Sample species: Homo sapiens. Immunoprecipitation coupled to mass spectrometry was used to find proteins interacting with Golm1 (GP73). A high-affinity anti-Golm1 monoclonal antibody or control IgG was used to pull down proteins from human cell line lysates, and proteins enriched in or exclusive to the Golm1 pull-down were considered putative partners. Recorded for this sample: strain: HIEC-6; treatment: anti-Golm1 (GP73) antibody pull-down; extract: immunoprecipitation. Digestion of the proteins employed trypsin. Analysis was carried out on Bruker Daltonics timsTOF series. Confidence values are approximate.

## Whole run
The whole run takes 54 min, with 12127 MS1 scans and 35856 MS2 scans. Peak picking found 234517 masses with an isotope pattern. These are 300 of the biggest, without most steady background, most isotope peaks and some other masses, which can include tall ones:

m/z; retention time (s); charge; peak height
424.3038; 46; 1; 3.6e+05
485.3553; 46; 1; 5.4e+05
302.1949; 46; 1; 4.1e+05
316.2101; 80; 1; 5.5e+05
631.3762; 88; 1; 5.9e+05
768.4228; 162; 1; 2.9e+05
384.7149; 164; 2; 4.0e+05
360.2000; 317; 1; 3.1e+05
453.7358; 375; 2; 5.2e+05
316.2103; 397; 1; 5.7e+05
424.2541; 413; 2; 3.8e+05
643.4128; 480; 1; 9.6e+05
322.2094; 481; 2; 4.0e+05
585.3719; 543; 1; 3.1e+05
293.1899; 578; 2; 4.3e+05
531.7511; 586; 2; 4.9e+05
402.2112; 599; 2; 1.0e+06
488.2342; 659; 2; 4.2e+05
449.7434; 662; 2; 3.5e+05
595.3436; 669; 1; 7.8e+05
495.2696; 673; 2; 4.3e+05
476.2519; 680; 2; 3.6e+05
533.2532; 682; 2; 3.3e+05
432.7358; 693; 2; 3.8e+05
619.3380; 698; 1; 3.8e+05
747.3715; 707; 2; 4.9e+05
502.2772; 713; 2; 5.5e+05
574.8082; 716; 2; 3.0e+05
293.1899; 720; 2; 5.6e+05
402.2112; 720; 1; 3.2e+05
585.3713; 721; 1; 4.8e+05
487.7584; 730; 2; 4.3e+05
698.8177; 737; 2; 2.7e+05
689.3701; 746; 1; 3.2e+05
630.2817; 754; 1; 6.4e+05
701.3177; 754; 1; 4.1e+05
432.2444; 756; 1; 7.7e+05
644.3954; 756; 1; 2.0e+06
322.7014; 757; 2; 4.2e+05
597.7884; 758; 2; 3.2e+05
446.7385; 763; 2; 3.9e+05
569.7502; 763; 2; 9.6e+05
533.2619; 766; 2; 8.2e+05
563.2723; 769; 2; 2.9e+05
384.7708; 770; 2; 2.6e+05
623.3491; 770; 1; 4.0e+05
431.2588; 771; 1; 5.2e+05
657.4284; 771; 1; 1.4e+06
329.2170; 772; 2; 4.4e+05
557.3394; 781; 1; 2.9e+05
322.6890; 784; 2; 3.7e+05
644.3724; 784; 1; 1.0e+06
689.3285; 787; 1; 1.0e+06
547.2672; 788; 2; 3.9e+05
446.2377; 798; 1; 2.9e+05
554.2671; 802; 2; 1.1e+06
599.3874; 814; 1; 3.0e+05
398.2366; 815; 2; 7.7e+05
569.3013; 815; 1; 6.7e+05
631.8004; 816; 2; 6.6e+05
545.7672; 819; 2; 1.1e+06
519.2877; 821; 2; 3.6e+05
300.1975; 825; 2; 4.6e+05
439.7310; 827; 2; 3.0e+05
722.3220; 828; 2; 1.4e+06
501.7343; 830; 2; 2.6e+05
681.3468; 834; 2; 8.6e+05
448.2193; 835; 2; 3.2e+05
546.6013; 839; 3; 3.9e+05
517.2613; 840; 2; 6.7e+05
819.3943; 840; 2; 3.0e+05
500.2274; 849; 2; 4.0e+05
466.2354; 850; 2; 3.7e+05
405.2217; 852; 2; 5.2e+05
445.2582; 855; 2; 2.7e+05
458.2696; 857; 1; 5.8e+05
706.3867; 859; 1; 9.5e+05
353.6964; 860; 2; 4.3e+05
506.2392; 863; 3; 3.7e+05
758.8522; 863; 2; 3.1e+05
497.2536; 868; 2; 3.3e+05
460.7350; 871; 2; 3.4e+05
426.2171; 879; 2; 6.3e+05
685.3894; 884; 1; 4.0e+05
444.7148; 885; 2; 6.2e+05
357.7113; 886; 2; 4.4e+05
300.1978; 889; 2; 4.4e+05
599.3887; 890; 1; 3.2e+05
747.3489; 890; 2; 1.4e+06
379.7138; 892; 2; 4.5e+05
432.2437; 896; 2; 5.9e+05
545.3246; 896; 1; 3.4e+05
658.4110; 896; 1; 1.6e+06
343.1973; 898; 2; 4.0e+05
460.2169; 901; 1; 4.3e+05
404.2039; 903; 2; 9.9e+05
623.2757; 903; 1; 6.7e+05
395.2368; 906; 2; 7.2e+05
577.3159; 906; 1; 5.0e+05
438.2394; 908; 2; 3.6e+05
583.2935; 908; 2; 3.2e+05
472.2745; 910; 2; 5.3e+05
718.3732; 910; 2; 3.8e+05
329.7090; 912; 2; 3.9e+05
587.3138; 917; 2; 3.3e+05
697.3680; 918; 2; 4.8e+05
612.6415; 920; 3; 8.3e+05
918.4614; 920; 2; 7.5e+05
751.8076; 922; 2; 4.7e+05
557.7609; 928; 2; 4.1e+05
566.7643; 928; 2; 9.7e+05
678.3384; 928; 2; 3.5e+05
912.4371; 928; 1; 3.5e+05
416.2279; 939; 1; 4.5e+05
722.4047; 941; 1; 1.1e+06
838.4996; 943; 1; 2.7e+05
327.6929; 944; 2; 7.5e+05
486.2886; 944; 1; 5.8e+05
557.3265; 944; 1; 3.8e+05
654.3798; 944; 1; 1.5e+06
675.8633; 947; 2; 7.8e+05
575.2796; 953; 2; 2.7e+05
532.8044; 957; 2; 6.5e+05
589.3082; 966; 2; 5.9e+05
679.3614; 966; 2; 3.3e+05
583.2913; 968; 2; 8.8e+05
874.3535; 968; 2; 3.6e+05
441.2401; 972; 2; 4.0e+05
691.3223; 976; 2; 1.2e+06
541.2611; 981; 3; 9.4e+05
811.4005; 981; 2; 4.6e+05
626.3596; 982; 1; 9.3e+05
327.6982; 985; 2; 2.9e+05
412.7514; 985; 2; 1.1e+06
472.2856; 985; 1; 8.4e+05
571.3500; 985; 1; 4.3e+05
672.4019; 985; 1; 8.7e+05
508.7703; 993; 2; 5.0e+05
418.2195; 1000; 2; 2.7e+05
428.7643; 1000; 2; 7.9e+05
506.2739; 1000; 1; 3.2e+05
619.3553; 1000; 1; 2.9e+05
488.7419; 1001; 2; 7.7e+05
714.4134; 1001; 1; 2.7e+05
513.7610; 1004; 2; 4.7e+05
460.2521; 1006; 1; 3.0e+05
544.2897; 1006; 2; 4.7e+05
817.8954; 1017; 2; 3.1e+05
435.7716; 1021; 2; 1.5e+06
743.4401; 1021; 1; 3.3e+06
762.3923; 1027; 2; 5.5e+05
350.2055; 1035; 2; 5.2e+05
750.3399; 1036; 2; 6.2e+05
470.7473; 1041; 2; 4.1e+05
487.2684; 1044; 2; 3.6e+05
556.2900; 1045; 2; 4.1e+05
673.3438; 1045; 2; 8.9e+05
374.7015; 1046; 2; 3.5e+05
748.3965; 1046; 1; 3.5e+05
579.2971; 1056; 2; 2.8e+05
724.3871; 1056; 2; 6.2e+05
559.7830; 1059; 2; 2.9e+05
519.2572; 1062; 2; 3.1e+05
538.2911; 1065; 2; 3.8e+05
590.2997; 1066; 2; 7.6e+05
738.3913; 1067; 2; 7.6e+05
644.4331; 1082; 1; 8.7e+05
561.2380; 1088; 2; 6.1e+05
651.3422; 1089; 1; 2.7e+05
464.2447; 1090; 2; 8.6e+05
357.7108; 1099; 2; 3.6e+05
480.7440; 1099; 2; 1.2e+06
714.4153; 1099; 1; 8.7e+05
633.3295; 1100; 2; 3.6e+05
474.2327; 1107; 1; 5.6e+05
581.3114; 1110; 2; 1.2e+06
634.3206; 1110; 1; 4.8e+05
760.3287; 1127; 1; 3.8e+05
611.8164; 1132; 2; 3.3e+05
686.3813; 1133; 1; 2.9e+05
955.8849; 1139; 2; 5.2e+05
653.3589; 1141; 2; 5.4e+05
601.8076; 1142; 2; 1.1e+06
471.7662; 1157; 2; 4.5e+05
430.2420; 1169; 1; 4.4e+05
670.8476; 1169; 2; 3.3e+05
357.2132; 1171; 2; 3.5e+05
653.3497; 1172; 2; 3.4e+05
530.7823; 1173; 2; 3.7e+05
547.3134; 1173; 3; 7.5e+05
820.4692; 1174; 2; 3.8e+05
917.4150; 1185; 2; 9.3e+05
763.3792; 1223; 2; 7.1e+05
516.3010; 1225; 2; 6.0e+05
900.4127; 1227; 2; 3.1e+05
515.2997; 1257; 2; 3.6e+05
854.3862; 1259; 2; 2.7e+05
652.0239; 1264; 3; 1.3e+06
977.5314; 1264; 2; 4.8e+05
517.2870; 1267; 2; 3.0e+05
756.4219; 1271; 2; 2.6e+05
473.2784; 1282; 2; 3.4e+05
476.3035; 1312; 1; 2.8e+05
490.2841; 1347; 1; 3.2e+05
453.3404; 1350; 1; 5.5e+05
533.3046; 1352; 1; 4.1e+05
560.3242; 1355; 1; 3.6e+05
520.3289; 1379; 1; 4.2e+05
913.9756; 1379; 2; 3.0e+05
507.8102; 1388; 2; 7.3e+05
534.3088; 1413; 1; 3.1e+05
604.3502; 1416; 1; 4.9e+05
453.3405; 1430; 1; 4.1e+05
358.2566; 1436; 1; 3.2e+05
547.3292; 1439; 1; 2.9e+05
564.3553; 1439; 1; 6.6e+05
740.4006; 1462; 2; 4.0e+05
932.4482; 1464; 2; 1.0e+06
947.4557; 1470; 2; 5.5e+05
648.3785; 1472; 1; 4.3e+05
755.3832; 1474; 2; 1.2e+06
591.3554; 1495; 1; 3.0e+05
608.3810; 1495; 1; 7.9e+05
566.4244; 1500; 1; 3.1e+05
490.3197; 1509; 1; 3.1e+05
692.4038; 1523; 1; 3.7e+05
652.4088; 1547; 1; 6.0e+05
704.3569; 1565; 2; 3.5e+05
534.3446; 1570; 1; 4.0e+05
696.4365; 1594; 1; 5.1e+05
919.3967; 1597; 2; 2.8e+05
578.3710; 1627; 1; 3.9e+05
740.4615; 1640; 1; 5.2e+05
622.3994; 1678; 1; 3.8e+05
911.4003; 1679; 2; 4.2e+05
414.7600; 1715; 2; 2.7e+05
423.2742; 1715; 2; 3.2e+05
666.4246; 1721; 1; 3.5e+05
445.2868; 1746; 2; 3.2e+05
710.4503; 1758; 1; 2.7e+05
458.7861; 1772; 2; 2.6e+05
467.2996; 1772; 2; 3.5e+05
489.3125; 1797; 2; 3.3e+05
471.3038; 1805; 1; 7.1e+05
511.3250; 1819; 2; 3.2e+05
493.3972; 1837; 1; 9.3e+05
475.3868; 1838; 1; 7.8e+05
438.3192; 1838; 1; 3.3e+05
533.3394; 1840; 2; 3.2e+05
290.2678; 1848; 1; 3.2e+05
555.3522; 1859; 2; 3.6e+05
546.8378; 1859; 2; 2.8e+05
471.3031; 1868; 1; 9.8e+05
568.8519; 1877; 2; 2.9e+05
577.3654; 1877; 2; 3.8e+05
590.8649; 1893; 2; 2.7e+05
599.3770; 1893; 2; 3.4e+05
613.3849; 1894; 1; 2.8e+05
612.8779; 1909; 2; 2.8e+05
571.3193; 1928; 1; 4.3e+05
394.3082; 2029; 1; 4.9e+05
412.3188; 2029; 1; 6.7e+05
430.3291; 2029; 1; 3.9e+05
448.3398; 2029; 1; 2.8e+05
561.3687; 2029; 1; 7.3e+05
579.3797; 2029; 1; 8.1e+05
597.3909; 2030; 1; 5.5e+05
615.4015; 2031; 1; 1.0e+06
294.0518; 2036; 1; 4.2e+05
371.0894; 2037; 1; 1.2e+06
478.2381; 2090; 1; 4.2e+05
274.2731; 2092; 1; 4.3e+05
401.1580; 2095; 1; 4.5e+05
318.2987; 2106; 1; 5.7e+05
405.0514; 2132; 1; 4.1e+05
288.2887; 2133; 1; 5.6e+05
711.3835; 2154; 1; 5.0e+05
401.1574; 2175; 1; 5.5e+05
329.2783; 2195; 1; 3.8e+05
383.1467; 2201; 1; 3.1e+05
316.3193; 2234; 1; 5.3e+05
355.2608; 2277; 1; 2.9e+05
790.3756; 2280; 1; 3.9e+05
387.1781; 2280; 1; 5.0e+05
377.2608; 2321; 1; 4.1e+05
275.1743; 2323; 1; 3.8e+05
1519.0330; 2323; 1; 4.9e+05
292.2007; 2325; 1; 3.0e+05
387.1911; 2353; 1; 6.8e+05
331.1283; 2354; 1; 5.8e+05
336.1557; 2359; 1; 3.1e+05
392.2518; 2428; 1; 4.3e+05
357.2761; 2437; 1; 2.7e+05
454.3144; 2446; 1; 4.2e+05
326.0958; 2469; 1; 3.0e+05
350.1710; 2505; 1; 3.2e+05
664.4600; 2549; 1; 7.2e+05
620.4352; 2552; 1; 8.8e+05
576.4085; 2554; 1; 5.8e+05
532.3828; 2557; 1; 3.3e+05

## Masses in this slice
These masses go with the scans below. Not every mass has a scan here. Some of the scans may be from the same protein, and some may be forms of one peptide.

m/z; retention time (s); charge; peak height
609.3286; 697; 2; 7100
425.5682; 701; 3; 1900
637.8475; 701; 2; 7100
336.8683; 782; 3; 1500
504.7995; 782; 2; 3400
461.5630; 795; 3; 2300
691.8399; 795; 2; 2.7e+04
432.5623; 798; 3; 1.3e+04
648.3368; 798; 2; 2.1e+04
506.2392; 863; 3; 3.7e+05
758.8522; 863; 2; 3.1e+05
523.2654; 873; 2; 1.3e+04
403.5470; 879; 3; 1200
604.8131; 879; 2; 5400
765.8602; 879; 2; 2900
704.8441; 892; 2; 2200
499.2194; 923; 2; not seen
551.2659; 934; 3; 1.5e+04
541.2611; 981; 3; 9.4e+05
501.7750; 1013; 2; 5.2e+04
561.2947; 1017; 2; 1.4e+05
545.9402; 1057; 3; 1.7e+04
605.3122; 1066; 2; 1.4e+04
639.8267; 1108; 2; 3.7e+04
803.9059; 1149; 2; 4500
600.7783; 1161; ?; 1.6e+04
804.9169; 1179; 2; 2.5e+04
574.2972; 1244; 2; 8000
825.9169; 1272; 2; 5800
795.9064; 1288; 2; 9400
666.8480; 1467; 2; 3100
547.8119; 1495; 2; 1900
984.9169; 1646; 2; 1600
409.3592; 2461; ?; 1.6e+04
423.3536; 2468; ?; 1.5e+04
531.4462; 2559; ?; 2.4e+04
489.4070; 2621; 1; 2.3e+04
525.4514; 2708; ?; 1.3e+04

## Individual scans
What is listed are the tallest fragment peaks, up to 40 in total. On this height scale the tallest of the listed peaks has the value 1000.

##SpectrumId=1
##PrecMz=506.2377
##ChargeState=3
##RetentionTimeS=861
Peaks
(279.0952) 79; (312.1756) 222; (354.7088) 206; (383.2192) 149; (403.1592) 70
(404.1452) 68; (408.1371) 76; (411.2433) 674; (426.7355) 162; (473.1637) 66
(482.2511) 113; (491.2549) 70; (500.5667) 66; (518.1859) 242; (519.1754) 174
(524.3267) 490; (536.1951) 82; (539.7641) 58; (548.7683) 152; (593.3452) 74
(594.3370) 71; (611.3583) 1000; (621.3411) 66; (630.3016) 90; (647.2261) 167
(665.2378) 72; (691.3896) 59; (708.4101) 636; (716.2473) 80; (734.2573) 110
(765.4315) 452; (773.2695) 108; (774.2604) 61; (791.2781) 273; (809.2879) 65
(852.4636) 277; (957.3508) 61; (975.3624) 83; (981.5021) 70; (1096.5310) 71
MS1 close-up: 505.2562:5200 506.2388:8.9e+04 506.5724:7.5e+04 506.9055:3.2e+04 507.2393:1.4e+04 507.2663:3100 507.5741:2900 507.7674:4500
Sequences that fit:
* QEYDESGPSIVHR (almost certain)
From: Actin, cytoplasmic 1 (ACTB, P60709) (or a close relative)
Fragment assignments: 611.3583 y5; 411.2433 y3; 708.4101 y6; 524.3267 y4; 765.4315 y7; 852.4636 y8; 791.2781 b7-H2O; 518.1859 b4-H2O; 312.1756 y2; 354.7088 y6(2+); 647.2261 b5-H2O; 426.7355 y8(2+); 548.7683 y10(2+); 383.2192 y7(2+); 482.2511 y9-H2O(2+); 734.2573 b6-H2O; 630.3016 y11(2+); 975.3624 b9-H2O; 536.1951 b4; 279.0952 YD internal; 408.1371 EYD internal; 593.3452 y5-H2O; 665.2378 b5; 594.3370 y5-NH3; 1096.5310 y10; 403.1592 b3-H2O; 491.2549 y9(2+); 981.5021 y9; 404.1452 b3-NH3; 809.2879 b7; 691.3896 y6-NH3; 539.7641 y10-H2O(2+)

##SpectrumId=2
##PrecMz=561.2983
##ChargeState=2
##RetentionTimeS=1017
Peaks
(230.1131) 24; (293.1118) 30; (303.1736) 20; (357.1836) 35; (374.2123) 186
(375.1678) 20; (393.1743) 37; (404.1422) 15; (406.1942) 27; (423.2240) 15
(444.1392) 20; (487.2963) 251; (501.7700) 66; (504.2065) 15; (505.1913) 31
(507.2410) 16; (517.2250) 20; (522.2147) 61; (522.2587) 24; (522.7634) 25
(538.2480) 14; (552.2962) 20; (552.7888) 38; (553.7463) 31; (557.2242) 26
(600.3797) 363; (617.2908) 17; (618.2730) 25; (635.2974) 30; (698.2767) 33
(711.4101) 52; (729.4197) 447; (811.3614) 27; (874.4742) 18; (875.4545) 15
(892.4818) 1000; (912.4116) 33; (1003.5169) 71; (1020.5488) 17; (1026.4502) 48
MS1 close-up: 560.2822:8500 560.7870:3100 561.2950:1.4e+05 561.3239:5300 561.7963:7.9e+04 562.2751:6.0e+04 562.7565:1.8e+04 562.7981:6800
Sequences that fit:
* TQYELIAQR (almost certain)
From: Keratin, type II cytoskeletal 1b (KRT77, Q7Z794) (or a close relative), a common contaminant
Fragment assignments: 892.4818 y7; 729.4197 y6; 600.3797 y5; 487.2963 y4; 374.2123 y3; 1003.5169 y8-NH3; 501.7700 y8-H2O(2+); 522.2147 b4; 711.4101 y6-H2O; 552.7888 p-NH3(2+); 393.1743 b3; 357.1836 y3-NH3; 505.1913 b4-NH3; 293.1118 YE internal; 635.2974 b5; 406.1942 YEL internal; 618.2730 b5-NH3; 230.1131 b2; 375.1678 b3-H2O; 303.1736 y2; 552.2962 p-H2O(2+); 874.4742 y7-H2O; 1020.5488 y8; 617.2908 b5-H2O; 875.4545 y7-NH3; 504.2065 b4-H2O

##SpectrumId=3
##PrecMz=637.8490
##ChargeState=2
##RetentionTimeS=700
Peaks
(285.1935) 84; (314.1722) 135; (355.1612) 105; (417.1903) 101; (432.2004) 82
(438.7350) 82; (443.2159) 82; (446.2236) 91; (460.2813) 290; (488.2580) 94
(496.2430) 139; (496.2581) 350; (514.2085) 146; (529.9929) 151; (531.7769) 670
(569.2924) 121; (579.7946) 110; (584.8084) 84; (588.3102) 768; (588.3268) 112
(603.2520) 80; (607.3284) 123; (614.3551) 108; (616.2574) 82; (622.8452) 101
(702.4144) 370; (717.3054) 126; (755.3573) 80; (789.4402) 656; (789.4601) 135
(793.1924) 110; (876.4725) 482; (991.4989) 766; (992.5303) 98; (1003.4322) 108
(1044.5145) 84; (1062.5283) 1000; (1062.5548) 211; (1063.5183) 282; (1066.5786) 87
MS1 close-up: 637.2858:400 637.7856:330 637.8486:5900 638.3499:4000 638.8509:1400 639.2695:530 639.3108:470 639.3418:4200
Sequences that fit:
* VLADSSLEGQKK (almost certain)
From: Isoform 2 of Serpin B12 (SERPINB12, Q96P63-2)
Fragment assignments: 588.3102 y11(2+); 991.4989 y9; 531.7769 y10(2+); 789.4402 y7; 876.4725 y8; 702.4144 y6; 496.2581 y9(2+); 460.2813 y4; 1062.5548 y10; 579.7946 y11-NH3(2+); 1044.5145 y10-H2O; 438.7350 y8(2+)

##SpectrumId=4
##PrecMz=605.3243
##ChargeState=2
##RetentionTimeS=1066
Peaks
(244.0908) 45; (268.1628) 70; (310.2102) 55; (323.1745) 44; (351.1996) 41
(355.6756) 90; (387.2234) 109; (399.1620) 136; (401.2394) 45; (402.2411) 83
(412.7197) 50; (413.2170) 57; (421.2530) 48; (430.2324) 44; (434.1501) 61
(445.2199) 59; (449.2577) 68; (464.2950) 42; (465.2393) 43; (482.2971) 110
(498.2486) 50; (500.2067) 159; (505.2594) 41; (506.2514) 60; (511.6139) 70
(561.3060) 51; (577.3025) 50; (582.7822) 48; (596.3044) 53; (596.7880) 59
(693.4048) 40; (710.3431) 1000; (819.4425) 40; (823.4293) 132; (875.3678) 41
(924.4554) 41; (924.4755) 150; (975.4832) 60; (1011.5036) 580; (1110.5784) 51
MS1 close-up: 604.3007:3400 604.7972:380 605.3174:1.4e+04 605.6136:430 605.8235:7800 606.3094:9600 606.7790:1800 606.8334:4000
Sequences that fit:
* VVSTLPITHQD (almost certain)
Fragment assignments: 710.3431 y6; 1011.5036 y9; 500.2067 y4; 924.4755 y8; 399.1620 y3; 823.4293 y7; 482.2971 b5-H2O; 387.2234 b4; 355.6756 y6(2+); 268.1628 b3-H2O; 506.2514 y9(2+); 1110.5784 y10; 244.0908 y2-H2O; 401.2394 VSTL internal

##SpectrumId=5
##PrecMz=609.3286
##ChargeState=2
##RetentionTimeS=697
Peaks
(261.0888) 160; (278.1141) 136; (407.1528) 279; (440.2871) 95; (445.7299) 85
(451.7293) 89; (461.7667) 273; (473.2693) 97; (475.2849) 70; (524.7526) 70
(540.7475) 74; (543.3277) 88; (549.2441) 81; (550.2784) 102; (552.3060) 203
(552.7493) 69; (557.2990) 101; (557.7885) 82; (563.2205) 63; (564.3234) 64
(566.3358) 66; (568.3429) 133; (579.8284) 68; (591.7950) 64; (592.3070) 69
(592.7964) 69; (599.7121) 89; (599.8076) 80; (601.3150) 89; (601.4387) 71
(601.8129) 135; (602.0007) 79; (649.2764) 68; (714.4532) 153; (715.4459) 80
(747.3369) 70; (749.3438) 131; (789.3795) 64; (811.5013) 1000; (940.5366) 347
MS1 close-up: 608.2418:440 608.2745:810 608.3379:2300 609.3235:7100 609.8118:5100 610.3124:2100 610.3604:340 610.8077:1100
Sequences that fit:
* NYEPLKTQPK (almost certain)
From: Epidermal growth factor receptor kinase substrate 8 (EPS8, Q12929)
Fragment assignments: 811.5013 y7; 940.5366 y8; 407.1528 b3; 461.7667 y8-H2O(2+); 552.3060 y9(2+); 261.0888 b2-NH3; 714.4532 y6; 278.1141 b2; 568.3429 PLKTQ internal; 473.2693 y4; 440.2871 PLKT internal

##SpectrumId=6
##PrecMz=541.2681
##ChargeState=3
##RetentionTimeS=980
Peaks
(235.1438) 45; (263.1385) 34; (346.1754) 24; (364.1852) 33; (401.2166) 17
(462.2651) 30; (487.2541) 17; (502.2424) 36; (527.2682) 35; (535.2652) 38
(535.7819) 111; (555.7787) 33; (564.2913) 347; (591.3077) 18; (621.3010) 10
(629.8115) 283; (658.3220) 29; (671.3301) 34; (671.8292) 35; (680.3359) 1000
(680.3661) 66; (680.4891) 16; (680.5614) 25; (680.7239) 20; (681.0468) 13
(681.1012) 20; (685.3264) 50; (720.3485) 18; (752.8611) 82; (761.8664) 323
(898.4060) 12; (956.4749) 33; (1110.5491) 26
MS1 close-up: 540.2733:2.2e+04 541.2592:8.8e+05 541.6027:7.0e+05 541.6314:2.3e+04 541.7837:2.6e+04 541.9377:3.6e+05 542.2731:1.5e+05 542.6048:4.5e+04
Sequences that fit:
* VYTMGPPREELSSR (almost certain)
Fragment assignments: 680.3359 y12(2+); 564.2913 y10(2+); 761.8664 y13(2+); 629.8115 y11(2+); 535.7819 y9(2+); 752.8611 y13-H2O(2+); 235.1438 a2; 535.2652 p-H2O(3+); 671.8292 b12-H2O(2+); 527.2682 y9-NH3(2+); 671.3301 y12-H2O(2+); 263.1385 b2; 364.1852 b3; 555.7787 y10-NH3(2+); 956.4749 y8-NH3; 462.2651 y4; 1110.5491 y10-NH3; 346.1754 b3-H2O; 720.3485 y6; 591.3077 y5; 487.2541 y8(2+); 621.3010 y11-NH3(2+)

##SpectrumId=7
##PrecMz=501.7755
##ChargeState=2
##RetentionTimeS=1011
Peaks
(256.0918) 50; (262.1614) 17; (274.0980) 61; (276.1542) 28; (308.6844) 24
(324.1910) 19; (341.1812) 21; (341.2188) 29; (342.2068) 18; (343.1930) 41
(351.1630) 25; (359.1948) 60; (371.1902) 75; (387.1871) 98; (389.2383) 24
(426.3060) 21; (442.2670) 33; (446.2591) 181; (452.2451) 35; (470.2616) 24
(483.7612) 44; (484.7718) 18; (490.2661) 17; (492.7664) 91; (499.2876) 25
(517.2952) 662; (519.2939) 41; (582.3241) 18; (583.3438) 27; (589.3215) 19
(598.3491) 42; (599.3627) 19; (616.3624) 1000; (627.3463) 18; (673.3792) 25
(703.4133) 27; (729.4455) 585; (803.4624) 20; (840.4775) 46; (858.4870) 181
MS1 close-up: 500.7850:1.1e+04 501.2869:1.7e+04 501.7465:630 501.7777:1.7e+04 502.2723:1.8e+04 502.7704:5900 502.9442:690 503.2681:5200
Sequences that fit:
* GSEIVAGLEK (almost certain)
From: Progranulin (GRN, P28799)
Fragment assignments: 616.3624 y6; 517.2952 y5; 729.4455 y7; 446.2591 y4; 858.4870 y8; 387.1871 b4; 492.7664 p-H2O(2+); 371.1902 AGLE internal; 274.0980 b3; 256.0918 b3-H2O; 840.4775 y8-H2O; 598.3491 y6-H2O; 341.2188 IVAG internal; 276.1542 y2; 499.2876 y5-H2O; 389.2383 y3; 308.6844 y6(2+)

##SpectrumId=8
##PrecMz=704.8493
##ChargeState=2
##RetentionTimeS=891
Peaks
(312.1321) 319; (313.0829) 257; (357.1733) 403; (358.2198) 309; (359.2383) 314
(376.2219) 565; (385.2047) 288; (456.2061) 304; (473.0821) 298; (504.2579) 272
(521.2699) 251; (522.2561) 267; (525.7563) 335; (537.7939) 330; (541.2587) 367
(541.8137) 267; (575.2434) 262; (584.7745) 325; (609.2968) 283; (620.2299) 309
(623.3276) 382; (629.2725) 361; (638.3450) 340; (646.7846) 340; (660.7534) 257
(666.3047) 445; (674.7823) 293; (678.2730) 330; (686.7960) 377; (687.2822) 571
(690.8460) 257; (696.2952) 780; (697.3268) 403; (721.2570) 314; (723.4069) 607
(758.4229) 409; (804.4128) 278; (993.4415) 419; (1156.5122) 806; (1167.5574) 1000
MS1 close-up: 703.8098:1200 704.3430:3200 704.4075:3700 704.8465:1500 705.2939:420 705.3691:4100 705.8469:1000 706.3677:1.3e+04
Sequences that fit: unknown

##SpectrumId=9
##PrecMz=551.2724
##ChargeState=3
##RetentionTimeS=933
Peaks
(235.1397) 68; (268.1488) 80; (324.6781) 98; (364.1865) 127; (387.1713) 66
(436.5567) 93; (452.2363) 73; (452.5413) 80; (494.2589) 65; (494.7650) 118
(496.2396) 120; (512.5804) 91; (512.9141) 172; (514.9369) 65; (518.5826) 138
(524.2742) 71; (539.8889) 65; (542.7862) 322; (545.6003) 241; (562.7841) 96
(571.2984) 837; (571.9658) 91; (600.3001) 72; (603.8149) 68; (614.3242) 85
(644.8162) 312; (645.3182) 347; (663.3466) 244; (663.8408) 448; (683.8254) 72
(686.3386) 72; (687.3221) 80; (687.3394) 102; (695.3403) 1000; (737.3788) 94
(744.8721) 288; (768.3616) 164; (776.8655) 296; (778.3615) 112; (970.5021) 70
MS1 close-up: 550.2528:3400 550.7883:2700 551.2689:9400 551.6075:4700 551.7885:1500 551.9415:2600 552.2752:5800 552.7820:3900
Sequences that fit:
* VYTM[Oxidation]GPPRE[Methyl]ELSSR (less likely)
* VYTM[Oxidation]GPPR[Methyl]EELSSR (less likely)
* VYTM[Oxidation]GPPREE[Methyl]LSSR (less likely)
Localization is not certain.
Fragment assignments, assuming the first: 695.3403 y12(2+); 571.2984 y10(2+); 645.3182 y11(2+) iso1; 542.7862 y9(2+); 644.8162 y11(2+); 776.8655 y13(2+); 744.8721 y13-CH4SO(2+); 545.6003 p-NH3(3+); 768.3616 y13-NH3(2+); 364.1865 b3; 562.7841 y10-NH3(2+); 687.3221 b12-NH3(2+); 686.3386 y12-H2O(2+); 970.5021 y8-NH3; 235.1397 a2; 494.2589 y8(2+)

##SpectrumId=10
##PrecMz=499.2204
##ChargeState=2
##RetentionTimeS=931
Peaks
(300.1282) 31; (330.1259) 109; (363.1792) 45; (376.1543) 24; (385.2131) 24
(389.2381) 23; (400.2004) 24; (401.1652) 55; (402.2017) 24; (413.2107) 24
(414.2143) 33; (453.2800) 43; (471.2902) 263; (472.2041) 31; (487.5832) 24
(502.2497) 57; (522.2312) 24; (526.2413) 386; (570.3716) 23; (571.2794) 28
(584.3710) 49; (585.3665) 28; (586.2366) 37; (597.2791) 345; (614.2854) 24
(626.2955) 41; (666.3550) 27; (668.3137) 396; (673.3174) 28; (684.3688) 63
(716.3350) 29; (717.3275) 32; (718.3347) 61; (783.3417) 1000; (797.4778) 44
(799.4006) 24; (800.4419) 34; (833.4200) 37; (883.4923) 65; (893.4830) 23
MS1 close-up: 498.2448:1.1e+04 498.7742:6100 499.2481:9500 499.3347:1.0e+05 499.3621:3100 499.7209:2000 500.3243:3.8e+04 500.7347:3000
Sequences that fit:
* DVDAAYMGR (almost certain)
From: Keratin, type II cytoskeletal 79 (KRT79, Q5XKE5) (or a close relative), a common contaminant
Fragment assignments: 783.3417 y7; 668.3137 y6; 526.2413 y4; 597.2791 y5; 330.1259 b3; 401.1652 b4; 363.1792 y3; 472.2041 b5

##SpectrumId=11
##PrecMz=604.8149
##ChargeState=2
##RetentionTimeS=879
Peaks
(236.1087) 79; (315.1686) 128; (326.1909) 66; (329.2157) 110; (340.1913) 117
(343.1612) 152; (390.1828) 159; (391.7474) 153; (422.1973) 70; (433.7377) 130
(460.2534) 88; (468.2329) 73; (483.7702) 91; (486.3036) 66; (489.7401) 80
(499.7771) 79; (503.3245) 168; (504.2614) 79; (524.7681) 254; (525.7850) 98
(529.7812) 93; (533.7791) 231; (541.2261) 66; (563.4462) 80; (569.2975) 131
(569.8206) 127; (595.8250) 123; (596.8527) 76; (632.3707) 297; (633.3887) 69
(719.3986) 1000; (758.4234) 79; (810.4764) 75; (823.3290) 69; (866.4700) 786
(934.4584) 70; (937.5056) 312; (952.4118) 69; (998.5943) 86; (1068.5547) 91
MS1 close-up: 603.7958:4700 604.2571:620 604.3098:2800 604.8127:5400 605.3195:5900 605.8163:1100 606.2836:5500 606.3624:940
Sequences that fit:
* AAEAFSELSKR (almost certain)
From: Epidermal growth factor receptor kinase substrate 8 (EPS8, Q12929)
Fragment assignments: 719.3986 y6; 866.4700 y7; 937.5056 y8; 632.3707 y5; 524.7681 y9-H2O(2+); 533.7791 y9(2+); 503.3245 y4; 343.1612 b4; 569.2975 y10(2+); 433.7377 y7(2+); 329.2157 LSK internal; 460.2534 y8-H2O(2+); 486.3036 y4-NH3

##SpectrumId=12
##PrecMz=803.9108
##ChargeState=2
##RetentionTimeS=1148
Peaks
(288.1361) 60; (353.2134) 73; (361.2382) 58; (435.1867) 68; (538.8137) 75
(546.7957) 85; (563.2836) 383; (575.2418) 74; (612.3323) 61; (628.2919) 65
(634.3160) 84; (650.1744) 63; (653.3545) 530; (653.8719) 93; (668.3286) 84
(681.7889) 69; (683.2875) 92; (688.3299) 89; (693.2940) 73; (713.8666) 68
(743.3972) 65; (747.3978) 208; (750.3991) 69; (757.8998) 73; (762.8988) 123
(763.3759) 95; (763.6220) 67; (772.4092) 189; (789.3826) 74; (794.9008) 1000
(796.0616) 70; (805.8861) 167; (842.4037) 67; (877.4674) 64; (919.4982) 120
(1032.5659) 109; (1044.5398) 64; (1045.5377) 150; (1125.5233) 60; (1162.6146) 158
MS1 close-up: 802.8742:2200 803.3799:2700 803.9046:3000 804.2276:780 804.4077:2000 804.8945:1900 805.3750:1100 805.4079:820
Sequences that fit:
* [Acetyl]-M[Oxidation]QKEITALAPSTMK (less likely)
From: Actin, cytoplasmic 1 (ACTB, P60709) (or a close relative), if the peptide is right
Fragment assignments: 794.9008 p-H2O(2+); 563.2836 y5; 747.3978 y7; 919.4982 y9; 1032.5659 y10; 688.3299 b5; 634.3160 y6; 575.2418 b4; 789.3826 b6; 353.2134 ALAP internal; 842.4037 b7-H2O; 1044.5398 b9

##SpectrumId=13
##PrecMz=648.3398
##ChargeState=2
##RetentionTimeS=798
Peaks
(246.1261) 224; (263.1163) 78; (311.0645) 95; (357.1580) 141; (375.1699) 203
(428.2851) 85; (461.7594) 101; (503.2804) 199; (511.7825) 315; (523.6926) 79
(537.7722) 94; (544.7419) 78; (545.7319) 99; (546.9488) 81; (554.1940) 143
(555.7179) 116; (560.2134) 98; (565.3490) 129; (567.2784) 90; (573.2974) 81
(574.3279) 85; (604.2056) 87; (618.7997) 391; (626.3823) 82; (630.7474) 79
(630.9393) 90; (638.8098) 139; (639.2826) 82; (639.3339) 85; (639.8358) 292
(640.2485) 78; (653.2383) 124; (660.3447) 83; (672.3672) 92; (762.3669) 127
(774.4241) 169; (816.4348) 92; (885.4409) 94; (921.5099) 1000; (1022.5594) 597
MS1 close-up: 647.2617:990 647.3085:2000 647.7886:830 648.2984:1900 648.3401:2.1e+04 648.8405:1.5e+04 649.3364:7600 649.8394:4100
Sequences that fit:
* C[Carbamidomethyl]ITPTGTHPLAK (highly likely)
From: Progranulin (GRN, P28799)
Fragment assignments: 921.5099 y9; 1022.5594 y10; 511.7825 y10(2+); 246.1261 a2; 375.1699 b3; 357.1580 b3-H2O; 565.3490 y5; 428.2851 y4; 639.3339 p-H2O(2+)

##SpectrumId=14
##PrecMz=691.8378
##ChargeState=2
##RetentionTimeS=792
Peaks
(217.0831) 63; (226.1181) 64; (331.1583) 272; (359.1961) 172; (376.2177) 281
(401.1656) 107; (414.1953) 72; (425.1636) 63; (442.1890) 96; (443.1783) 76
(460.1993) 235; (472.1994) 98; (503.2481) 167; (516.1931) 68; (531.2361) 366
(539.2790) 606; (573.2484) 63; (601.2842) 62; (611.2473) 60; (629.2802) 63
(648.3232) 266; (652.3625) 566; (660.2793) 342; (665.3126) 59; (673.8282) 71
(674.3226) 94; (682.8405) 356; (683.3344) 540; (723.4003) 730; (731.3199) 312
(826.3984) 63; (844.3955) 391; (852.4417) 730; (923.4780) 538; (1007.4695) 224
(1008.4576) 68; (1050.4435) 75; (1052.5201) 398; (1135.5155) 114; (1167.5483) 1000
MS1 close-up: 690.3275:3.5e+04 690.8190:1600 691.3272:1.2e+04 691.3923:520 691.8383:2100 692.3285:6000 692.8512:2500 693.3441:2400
Sequences that fit:
* SKDEAEALYQTK (almost certain)
From: Keratin, type II cytoskeletal 1b (KRT77, Q7Z794) (or a close relative), a common contaminant
Fragment assignments: 1167.5483 y10; 723.4003 y6; 852.4417 y7; 539.2790 y4; 652.3625 y5; 683.3344 p-NH3(2+); 923.4780 y8; 1052.5201 y9; 844.3955 b8; 531.2361 b5; 682.8405 p-H2O(2+); 660.2793 b6; 731.3199 b7; 376.2177 y3; 331.1583 b3; 648.3232 y11(2+); 460.1993 b4; 1007.4695 b9; 359.1961 y3-NH3; 1135.5155 b10; 401.1656 EAEA internal; 442.1890 b4-H2O; 443.1783 b4-NH3; 414.1953 b8-NH3(2+); 826.3984 b8-H2O

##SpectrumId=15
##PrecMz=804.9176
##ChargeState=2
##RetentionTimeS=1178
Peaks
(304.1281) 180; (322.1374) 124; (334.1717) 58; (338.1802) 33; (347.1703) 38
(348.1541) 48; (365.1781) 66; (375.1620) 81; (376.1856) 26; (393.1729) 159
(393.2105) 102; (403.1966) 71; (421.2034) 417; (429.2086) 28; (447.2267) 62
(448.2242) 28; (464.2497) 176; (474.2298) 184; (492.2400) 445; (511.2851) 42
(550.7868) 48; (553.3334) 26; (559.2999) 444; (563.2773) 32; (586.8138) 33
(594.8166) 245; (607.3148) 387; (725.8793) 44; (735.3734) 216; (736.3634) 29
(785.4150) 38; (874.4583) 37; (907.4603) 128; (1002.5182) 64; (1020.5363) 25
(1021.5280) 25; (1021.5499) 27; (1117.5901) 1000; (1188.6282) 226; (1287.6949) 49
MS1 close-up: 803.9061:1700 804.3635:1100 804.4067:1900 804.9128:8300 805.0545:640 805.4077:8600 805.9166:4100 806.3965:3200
Sequences that fit:
* ASYVAPLTAQPATYR (almost certain)
From: RNA-binding protein 14 (RBM14, Q96PK6)
Fragment assignments: 1117.5901 y10; 492.2400 b5; 559.2999 y10(2+); 421.2034 b4; 607.3148 y5; 594.8166 y11(2+); 1188.6282 y11; 735.3734 y6; 474.2298 b5-H2O; 304.1281 b3-H2O; 464.2497 a5; 907.4603 y8; 322.1374 b3; 393.2105 a4; 403.1966 b4-H2O; 1002.5182 b10; 334.1717 YVA internal; 1287.6949 y12; 550.7868 y10-NH3(2+); 725.8793 y13(2+); 511.2851 PLTAQ internal; 785.4150 b8-H2O; 874.4583 b9; 338.1802 y2; 1020.5363 y9

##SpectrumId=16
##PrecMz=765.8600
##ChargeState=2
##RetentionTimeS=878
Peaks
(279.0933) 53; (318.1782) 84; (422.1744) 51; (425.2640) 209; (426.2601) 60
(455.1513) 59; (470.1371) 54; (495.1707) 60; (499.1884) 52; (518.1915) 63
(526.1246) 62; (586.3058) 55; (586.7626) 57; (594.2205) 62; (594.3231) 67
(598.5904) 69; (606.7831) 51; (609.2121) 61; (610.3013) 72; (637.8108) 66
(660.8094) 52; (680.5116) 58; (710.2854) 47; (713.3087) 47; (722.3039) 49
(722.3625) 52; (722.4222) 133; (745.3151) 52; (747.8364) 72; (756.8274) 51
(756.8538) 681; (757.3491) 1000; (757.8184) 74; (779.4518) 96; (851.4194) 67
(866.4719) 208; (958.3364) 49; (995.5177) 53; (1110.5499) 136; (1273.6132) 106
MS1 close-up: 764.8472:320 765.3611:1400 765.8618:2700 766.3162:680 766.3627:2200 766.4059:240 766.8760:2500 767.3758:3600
Compared with scan 1, the neutral mass is about 14.01 Da heavier. Moved by the same mass: scan 1's y3 to 425.2640, y6 to 722.4222, y7 to 779.4518, y8 to 866.4719, y9 to 995.5177.
Sequences that fit:
* QEYDESGPSIVHR[Methyl] (highly likely)
From: Actin, cytoplasmic 1 (ACTB, P60709) (or a close relative)
Fragment assignments: 757.3491 p-NH3(2+); 756.8538 p-H2O(2+); 425.2640 y3; 866.4719 y8; 1110.5499 y10; 722.4222 y6; 1273.6132 y11; 779.4518 y7; 518.1915 b4-H2O; 495.1707 YDES internal; 995.5177 y9

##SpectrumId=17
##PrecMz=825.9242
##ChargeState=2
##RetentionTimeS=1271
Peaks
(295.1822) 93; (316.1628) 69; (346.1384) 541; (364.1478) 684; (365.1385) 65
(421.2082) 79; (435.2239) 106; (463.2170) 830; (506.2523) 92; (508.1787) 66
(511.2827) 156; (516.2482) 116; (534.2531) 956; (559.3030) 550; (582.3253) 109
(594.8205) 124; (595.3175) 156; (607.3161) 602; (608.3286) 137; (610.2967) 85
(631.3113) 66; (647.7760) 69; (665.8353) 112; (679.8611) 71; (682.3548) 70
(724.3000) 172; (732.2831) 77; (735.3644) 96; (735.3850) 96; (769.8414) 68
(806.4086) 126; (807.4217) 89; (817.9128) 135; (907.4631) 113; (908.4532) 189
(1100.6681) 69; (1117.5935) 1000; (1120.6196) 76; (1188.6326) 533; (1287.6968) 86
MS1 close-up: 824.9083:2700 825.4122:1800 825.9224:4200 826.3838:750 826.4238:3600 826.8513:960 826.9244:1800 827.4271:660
Compared with scan 15, the neutral mass is about 42.01 Da heavier. Recurring here: that scan's y5, y6, y8, y10, y10(2+), y11, y11(2+) and y12. Shifted by that mass: scan 15's b3 to 364.1478, b4 to 463.2170, b5 to 534.2531.
Sequences that fit:
* [Acetyl]-ASYVAPLTAQPATYR (highly likely)
From: RNA-binding protein 14 (RBM14, Q96PK6)
Fragment assignments: 1117.5935 y10; 534.2531 b5; 463.2170 b4; 364.1478 b3; 607.3161 y5; 559.3030 y10(2+); 346.1384 b3-H2O; 1188.6326 y11; 511.2827 PLTAQ internal; 595.3175 y11(2+) iso1; 806.4086 y7; 594.8205 y11(2+); 516.2482 b5-H2O; 907.4631 y8; 435.2239 a4; 735.3850 y6; 1287.6968 y12; 421.2082 SYVA internal; 631.3113 b6

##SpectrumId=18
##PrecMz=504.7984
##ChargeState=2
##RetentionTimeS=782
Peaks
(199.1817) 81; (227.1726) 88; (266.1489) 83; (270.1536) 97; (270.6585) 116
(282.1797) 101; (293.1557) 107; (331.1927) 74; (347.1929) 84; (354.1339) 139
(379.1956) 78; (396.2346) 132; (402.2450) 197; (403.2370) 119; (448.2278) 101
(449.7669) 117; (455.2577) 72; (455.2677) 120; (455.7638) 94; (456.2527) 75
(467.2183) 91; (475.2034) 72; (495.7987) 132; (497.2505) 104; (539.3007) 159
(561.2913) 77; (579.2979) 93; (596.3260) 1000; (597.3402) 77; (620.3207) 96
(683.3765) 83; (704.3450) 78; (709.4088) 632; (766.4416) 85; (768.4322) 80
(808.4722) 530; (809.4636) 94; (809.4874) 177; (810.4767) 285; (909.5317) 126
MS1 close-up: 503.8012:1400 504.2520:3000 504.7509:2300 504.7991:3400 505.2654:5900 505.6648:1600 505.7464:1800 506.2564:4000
Sequences that fit:
* VTVLGHVQR (almost certain)
From: ATP-dependent 6-phosphofructokinase, liver type (PFKL, P17858) (or a close relative)
Fragment assignments: 596.3260 y5; 709.4088 y6; 808.4722 y7; 402.2450 y3; 539.3007 y4; 396.2346 y7-NH3(2+); 495.7987 p-H2O(2+); 909.5317 y8; 455.2677 y8(2+); 282.1797 b3-H2O; 270.1536 y4(2+); 579.2979 y5-NH3

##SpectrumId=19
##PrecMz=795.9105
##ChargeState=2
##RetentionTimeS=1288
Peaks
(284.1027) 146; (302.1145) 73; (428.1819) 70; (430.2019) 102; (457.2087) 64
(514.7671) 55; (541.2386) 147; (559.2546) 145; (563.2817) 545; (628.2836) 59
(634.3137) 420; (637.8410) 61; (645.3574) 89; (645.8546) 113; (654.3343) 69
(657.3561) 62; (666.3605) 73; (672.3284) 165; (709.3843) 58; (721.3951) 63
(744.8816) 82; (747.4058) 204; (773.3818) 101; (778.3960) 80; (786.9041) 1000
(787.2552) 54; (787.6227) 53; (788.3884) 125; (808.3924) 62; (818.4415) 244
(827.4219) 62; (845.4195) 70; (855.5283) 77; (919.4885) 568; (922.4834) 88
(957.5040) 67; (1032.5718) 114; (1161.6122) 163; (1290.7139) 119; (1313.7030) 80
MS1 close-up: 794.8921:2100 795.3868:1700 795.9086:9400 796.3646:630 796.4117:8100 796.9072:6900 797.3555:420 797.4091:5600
Sequences that fit:
* [Acetyl]-MQKEITALAPSTMK (highly likely)
From: Actin, cytoplasmic 1 (ACTB, P60709) (or a close relative)
Fragment assignments: 786.9041 p-H2O(2+); 919.4885 y9; 563.2817 y5; 634.3137 y6; 818.4415 y8; 747.4058 y7; 672.3284 b5; 1161.6122 y11; 541.2386 b4-H2O; 284.1027 b2-H2O; 559.2546 b4; 1032.5718 y10; 645.8546 y12(2+) iso1; 773.3818 b6; 645.3574 y12(2+); 302.1145 b2; 654.3343 b5-H2O; 957.5040 b8; 709.3843 y13(2+); 514.7671 b9(2+)

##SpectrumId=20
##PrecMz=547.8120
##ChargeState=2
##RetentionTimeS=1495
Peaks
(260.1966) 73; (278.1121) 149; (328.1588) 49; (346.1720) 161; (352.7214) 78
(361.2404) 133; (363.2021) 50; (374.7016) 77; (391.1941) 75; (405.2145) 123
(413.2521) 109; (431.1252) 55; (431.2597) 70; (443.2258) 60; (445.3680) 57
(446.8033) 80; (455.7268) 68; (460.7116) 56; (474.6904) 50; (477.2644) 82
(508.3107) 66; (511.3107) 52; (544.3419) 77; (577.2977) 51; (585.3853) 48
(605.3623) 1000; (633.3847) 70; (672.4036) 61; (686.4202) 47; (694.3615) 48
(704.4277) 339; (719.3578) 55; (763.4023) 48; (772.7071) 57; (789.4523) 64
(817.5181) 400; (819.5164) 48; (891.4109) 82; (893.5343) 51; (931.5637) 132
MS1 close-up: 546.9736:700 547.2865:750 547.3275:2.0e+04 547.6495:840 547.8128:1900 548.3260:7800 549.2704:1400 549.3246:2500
Sequences that fit:
* KDFVPFITK (highly likely)
From: Tuberin (TSC2, P49815)
Fragment assignments: 605.3623 y5; 704.4277 y6; 361.2404 y3; 352.7214 y6(2+); 391.1941 b3; 508.3107 y4; 363.2021 a3; 686.4202 y6-H2O

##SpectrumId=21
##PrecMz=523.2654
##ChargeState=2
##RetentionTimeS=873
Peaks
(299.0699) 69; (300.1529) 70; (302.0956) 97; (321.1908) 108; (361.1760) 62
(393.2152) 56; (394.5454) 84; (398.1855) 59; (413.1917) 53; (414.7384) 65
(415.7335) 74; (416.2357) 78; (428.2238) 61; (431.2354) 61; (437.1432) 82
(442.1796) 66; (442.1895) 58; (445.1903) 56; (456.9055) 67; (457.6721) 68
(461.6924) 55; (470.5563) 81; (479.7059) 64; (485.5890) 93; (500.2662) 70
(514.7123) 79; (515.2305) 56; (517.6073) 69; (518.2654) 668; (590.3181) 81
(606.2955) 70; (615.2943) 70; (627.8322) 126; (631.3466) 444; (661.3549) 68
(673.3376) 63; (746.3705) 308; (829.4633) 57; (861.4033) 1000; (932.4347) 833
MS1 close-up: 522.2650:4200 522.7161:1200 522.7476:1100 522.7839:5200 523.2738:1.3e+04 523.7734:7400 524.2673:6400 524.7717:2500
Sequences that fit:
* LADDLSNAAR (almost certain)
From: Magnesium transporter MRS2 homolog, mitochondrial (MRS2, Q9HD23)
Fragment assignments: 861.4033 y8; 932.4347 y9; 518.2654 y5; 631.3466 y6; 746.3705 y7; 302.0956 ADD internal; 615.2943 b6; 300.1529 b3; 431.2354 y4

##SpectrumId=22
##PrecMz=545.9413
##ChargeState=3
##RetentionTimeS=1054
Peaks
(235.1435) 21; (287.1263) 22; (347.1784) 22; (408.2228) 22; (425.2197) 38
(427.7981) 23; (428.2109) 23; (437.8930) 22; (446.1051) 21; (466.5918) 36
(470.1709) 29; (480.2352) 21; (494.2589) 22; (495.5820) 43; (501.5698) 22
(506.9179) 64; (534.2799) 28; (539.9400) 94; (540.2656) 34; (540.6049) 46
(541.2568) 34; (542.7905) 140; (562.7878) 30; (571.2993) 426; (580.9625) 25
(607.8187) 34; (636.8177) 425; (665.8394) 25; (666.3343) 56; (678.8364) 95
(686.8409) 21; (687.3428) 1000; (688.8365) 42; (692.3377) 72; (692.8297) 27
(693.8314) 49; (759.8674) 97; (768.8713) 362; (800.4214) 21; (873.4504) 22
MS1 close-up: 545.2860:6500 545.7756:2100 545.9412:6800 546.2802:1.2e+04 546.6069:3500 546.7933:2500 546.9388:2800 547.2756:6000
Sequences that fit:
* VYTMGPPRE[Methyl]ELSSR (less likely)
* VYTMGPPREE[Methyl]LSSR (less likely)
* VYTMGPPR[Methyl]EELSSR (less likely)
Localization is not certain.
Fragment assignments, assuming the first: 687.3428 y12(2+); 571.2993 y10(2+); 636.8177 y11(2+); 768.8713 y13(2+); 542.7905 y9(2+); 759.8674 y13-H2O(2+); 678.8364 b12-H2O(2+); 539.9400 p-H2O(3+); 540.6049 p-NH3(3+) iso1; 540.2656 p-NH3(3+); 562.7878 y10-NH3(2+); 534.2799 y9-NH3(2+); 494.2589 y8(2+); 235.1435 a2

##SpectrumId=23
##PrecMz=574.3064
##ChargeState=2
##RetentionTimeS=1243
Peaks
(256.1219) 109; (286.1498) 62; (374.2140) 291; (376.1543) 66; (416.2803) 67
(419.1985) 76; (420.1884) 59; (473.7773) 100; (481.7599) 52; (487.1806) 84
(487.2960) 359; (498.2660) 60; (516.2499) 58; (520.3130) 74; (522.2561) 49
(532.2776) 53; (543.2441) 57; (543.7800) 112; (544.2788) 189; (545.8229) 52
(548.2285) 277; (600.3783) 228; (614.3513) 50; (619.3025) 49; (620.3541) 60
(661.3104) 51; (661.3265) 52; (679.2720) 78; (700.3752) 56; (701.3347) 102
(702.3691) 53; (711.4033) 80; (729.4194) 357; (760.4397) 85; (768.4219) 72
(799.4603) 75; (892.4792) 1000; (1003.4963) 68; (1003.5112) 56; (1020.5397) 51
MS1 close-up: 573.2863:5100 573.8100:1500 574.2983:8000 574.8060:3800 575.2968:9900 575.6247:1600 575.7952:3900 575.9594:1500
Compared with scan 2, the neutral mass is about 26.02 Da heavier. Recurring here: scan 2's y3, y4, y5, y6, y7 and y8. Shifted by that mass: that scan's b3 to 419.1985, b4 to 548.2285, b5 to 661.3265.
Sequences that fit:
* [Delta:H(2)C(2)]-TQYELIAQR (highly likely)
From: Keratin, type II cytoskeletal 1b (KRT77, Q7Z794) (or a close relative), a common contaminant
Fragment assignments: 892.4792 y7; 487.2960 y4; 729.4194 y6; 374.2140 y3; 548.2285 b4; 600.3783 y5; 711.4033 y6-H2O; 419.1985 b3; 286.1498 y2-NH3; 1003.5112 y8-NH3; 661.3265 b5; 1020.5397 y8

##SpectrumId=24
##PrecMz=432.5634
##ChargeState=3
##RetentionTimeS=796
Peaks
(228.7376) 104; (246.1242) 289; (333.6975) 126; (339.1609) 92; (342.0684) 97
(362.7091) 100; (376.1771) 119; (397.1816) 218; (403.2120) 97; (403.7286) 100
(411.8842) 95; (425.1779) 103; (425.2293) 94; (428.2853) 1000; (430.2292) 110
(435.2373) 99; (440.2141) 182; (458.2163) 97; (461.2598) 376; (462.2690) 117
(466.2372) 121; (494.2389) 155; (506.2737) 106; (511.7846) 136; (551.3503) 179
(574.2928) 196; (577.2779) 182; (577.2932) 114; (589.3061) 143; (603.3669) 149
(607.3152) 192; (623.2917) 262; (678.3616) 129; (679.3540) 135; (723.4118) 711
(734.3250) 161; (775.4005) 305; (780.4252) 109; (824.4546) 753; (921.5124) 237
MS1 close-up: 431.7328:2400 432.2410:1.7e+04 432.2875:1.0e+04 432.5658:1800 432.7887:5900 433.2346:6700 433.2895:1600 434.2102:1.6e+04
Same neutral mass as scan 13, at another charge and at about the same time. Recurring here: that scan's y4, y9 and y10(2+).
Sequences that fit:
* C[Carbamidomethyl]ITPTGTHPLAK (almost certain)
From: Progranulin (GRN, P28799)
Fragment assignments: 428.2853 y4; 824.4546 y8; 723.4118 y7; 461.2598 y9(2+); 246.1242 a2; 921.5124 y9; 397.1816 TGTH internal; 511.7846 y10(2+); 333.6975 y6(2+); 403.7286 y8-H2O(2+)

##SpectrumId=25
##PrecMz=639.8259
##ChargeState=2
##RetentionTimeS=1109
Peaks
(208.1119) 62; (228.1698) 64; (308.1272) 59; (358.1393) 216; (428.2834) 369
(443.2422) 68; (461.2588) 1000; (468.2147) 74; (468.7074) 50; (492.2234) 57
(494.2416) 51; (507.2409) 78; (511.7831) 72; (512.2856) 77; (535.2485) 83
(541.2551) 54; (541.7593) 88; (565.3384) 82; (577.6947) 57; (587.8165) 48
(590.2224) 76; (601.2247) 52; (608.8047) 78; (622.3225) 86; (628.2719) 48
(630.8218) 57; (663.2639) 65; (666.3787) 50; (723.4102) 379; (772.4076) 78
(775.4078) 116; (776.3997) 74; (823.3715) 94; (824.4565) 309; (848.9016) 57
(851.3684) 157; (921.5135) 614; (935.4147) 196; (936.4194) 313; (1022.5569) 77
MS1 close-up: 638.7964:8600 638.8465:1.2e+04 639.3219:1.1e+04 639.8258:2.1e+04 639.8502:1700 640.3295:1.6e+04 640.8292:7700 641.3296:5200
Relative to scan 13, the neutral mass is about 17.03 Da lighter. Recurring here: that scan's y4, y5, y9, y10 and y10(2+). Shifted by that mass: that scan's b3 to 358.1393.
Sequences that fit:
* C[Pyro-carbamidomethyl]ITPTGTHPLAK (more likely than not)
From: Progranulin (GRN, P28799), if the peptide is right
Fragment assignments: 461.2588 y9(2+); 921.5135 y9; 723.4102 y7; 428.2834 y4; 824.4565 y8; 358.1393 b3; 851.3684 b8; 823.3715 a8; 565.3384 y5; 512.2856 y10(2+) iso1; 1022.5569 y10; 511.7831 y10(2+); 630.8218 p-H2O(2+)

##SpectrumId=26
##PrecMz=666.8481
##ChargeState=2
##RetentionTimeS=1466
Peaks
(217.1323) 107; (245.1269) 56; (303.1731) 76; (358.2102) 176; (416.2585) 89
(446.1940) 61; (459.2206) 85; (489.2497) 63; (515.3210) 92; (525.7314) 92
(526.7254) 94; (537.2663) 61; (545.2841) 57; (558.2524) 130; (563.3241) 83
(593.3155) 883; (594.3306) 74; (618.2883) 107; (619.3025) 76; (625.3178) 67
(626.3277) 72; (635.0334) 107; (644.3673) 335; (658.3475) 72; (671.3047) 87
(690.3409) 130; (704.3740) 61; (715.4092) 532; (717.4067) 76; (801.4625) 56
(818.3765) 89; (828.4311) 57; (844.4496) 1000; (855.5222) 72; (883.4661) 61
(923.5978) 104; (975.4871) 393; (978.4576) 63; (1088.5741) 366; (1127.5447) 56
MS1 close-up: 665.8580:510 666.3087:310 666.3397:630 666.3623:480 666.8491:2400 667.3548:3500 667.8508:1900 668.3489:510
Sequences that fit:
* FPLMEAEVLQR (almost certain)
From: Kelch-like protein 22 (KLHL22, Q53GT1)
Fragment assignments: 844.4496 y7; 593.3155 y10(2+); 715.4092 y6; 975.4871 y8; 1088.5741 y9; 644.3673 y5; 358.2102 b3; 217.1323 a2; 618.2883 b5; 515.3210 y4; 416.2585 y3; 818.3765 b7; 671.3047 PLMEAE internal; 303.1731 y2; 489.2497 b4; 245.1269 b2

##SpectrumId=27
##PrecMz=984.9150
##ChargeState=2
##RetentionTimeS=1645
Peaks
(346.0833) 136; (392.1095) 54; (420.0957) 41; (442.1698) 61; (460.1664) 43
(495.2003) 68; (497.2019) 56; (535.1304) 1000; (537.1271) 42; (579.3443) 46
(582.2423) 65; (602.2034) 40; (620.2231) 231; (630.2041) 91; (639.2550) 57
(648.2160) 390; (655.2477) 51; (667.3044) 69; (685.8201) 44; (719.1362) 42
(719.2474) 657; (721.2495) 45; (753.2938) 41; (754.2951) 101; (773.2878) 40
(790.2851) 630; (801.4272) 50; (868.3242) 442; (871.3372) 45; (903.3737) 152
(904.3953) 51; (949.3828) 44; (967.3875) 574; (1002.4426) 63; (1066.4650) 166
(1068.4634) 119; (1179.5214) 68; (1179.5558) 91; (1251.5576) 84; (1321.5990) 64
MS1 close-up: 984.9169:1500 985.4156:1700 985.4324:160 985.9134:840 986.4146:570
Sequences that fit:
* [Acetyl]-M[Oxidation]DDDIAALVVDNGSGMC[Carbamidomethyl]K (almost certain)
From: Actin, cytoplasmic 1 (ACTB, P60709)
Fragment assignments: 535.1304 b4; 719.2474 b6; 790.2851 b7; 967.3875 y9; 868.3242 y8; 648.2160 b5; 620.2231 a5; 1066.4650 y10; 903.3737 b8; 346.0833 DDD internal; 630.2041 b5-H2O; 1179.5558 y11; 495.2003 y4; 582.2423 y5; 1321.5990 y13; 1002.4426 b9; 639.2550 y6; 392.1095 a3; 949.3828 y9-H2O; 753.2938 y7

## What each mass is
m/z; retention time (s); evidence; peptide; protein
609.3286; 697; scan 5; NYEPLKTQPK; EPS8
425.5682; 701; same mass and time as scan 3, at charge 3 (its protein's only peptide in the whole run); VLADSSLEGQKK; SERPINB12 (rests on one peptide)
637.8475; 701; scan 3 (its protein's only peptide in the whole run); VLADSSLEGQKK; SERPINB12 (rests on one peptide)
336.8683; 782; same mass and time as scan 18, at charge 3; VTVLGHVQR; PFKL (or a close relative)
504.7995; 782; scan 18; VTVLGHVQR; PFKL (or a close relative)
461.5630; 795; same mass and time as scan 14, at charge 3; SKDEAEALYQTK; KRT77 (or a close relative), a contaminant
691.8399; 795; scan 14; SKDEAEALYQTK; KRT77 (or a close relative), a contaminant
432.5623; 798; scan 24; C[Carbamidomethyl]ITPTGTHPLAK; GRN
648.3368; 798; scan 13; C[Carbamidomethyl]ITPTGTHPLAK; GRN
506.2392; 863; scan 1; QEYDESGPSIVHR; ACTB (or a close relative)
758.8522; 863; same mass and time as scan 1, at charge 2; QEYDESGPSIVHR; ACTB (or a close relative)
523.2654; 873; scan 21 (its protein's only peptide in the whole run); LADDLSNAAR; MRS2 (rests on one peptide)
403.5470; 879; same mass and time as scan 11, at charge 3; AAEAFSELSKR; EPS8
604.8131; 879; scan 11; AAEAFSELSKR; EPS8
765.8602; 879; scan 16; QEYDESGPSIVHR[Methyl]; ACTB (or a close relative)
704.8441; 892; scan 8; unlabelled; -
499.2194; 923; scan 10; DVDAAYMGR; KRT79 (or a close relative), a contaminant
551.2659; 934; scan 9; VYTM[Oxidation]GPPRE[Methyl]ELSSR (site uncertain); -
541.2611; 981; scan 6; VYTMGPPREELSSR; -
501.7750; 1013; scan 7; GSEIVAGLEK; GRN
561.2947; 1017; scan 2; TQYELIAQR; KRT77 (or a close relative), a contaminant
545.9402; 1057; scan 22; VYTMGPPRE[Methyl]ELSSR (only a guess); -
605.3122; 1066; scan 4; VVSTLPITHQD; -
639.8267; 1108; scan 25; C[Pyro-carbamidomethyl]ITPTGTHPLAK (uncertain); GRN, if the peptide is right
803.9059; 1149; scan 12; [Acetyl]-M[Oxidation]QKEITALAPSTMK (only a guess); ACTB (or a close relative), if the peptide is right
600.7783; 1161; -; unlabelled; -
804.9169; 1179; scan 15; ASYVAPLTAQPATYR; RBM14
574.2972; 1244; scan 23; [Delta:H(2)C(2)]-TQYELIAQR; KRT77 (or a close relative), a contaminant
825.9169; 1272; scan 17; [Acetyl]-ASYVAPLTAQPATYR; RBM14
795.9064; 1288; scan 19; [Acetyl]-MQKEITALAPSTMK; ACTB (or a close relative)
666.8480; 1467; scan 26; FPLMEAEVLQR; KLHL22
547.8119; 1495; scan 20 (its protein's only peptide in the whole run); KDFVPFITK; TSC2 (rests on one peptide)
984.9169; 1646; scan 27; [Acetyl]-M[Oxidation]DDDIAALVVDNGSGMC[Carbamidomethyl]K; ACTB
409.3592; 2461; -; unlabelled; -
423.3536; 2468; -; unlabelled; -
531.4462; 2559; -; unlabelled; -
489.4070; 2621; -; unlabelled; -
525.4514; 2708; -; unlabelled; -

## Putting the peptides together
- Scans 1, 16, 19 and 27: 3 peptides of Actin, cytoplasmic 1 (ACTB, P60709). These scans cover residues 1-18, 313-326 and 360-372 of its 375 residues. 2 of the peptides could also come from a close relative. Scan 12 may belong here too.
- Scans 2, 14 and 23: 2 peptides of Keratin, type II cytoskeletal 1b (KRT77, Q7Z794), a common contaminant. These scans cover residues 340-360 of its 578 residues.
- Scans 5 and 11: 2 peptides of Epidermal growth factor receptor kinase substrate 8 (EPS8, Q12929). These scans cover residues 290-300 and 524-533 of its 822 residues.
- Scans 7, 13 and 24: 2 peptides of Progranulin (GRN, P28799). These scans cover residues 178-189 and 419-428 of its 593 residues. Scan 25 may belong here too.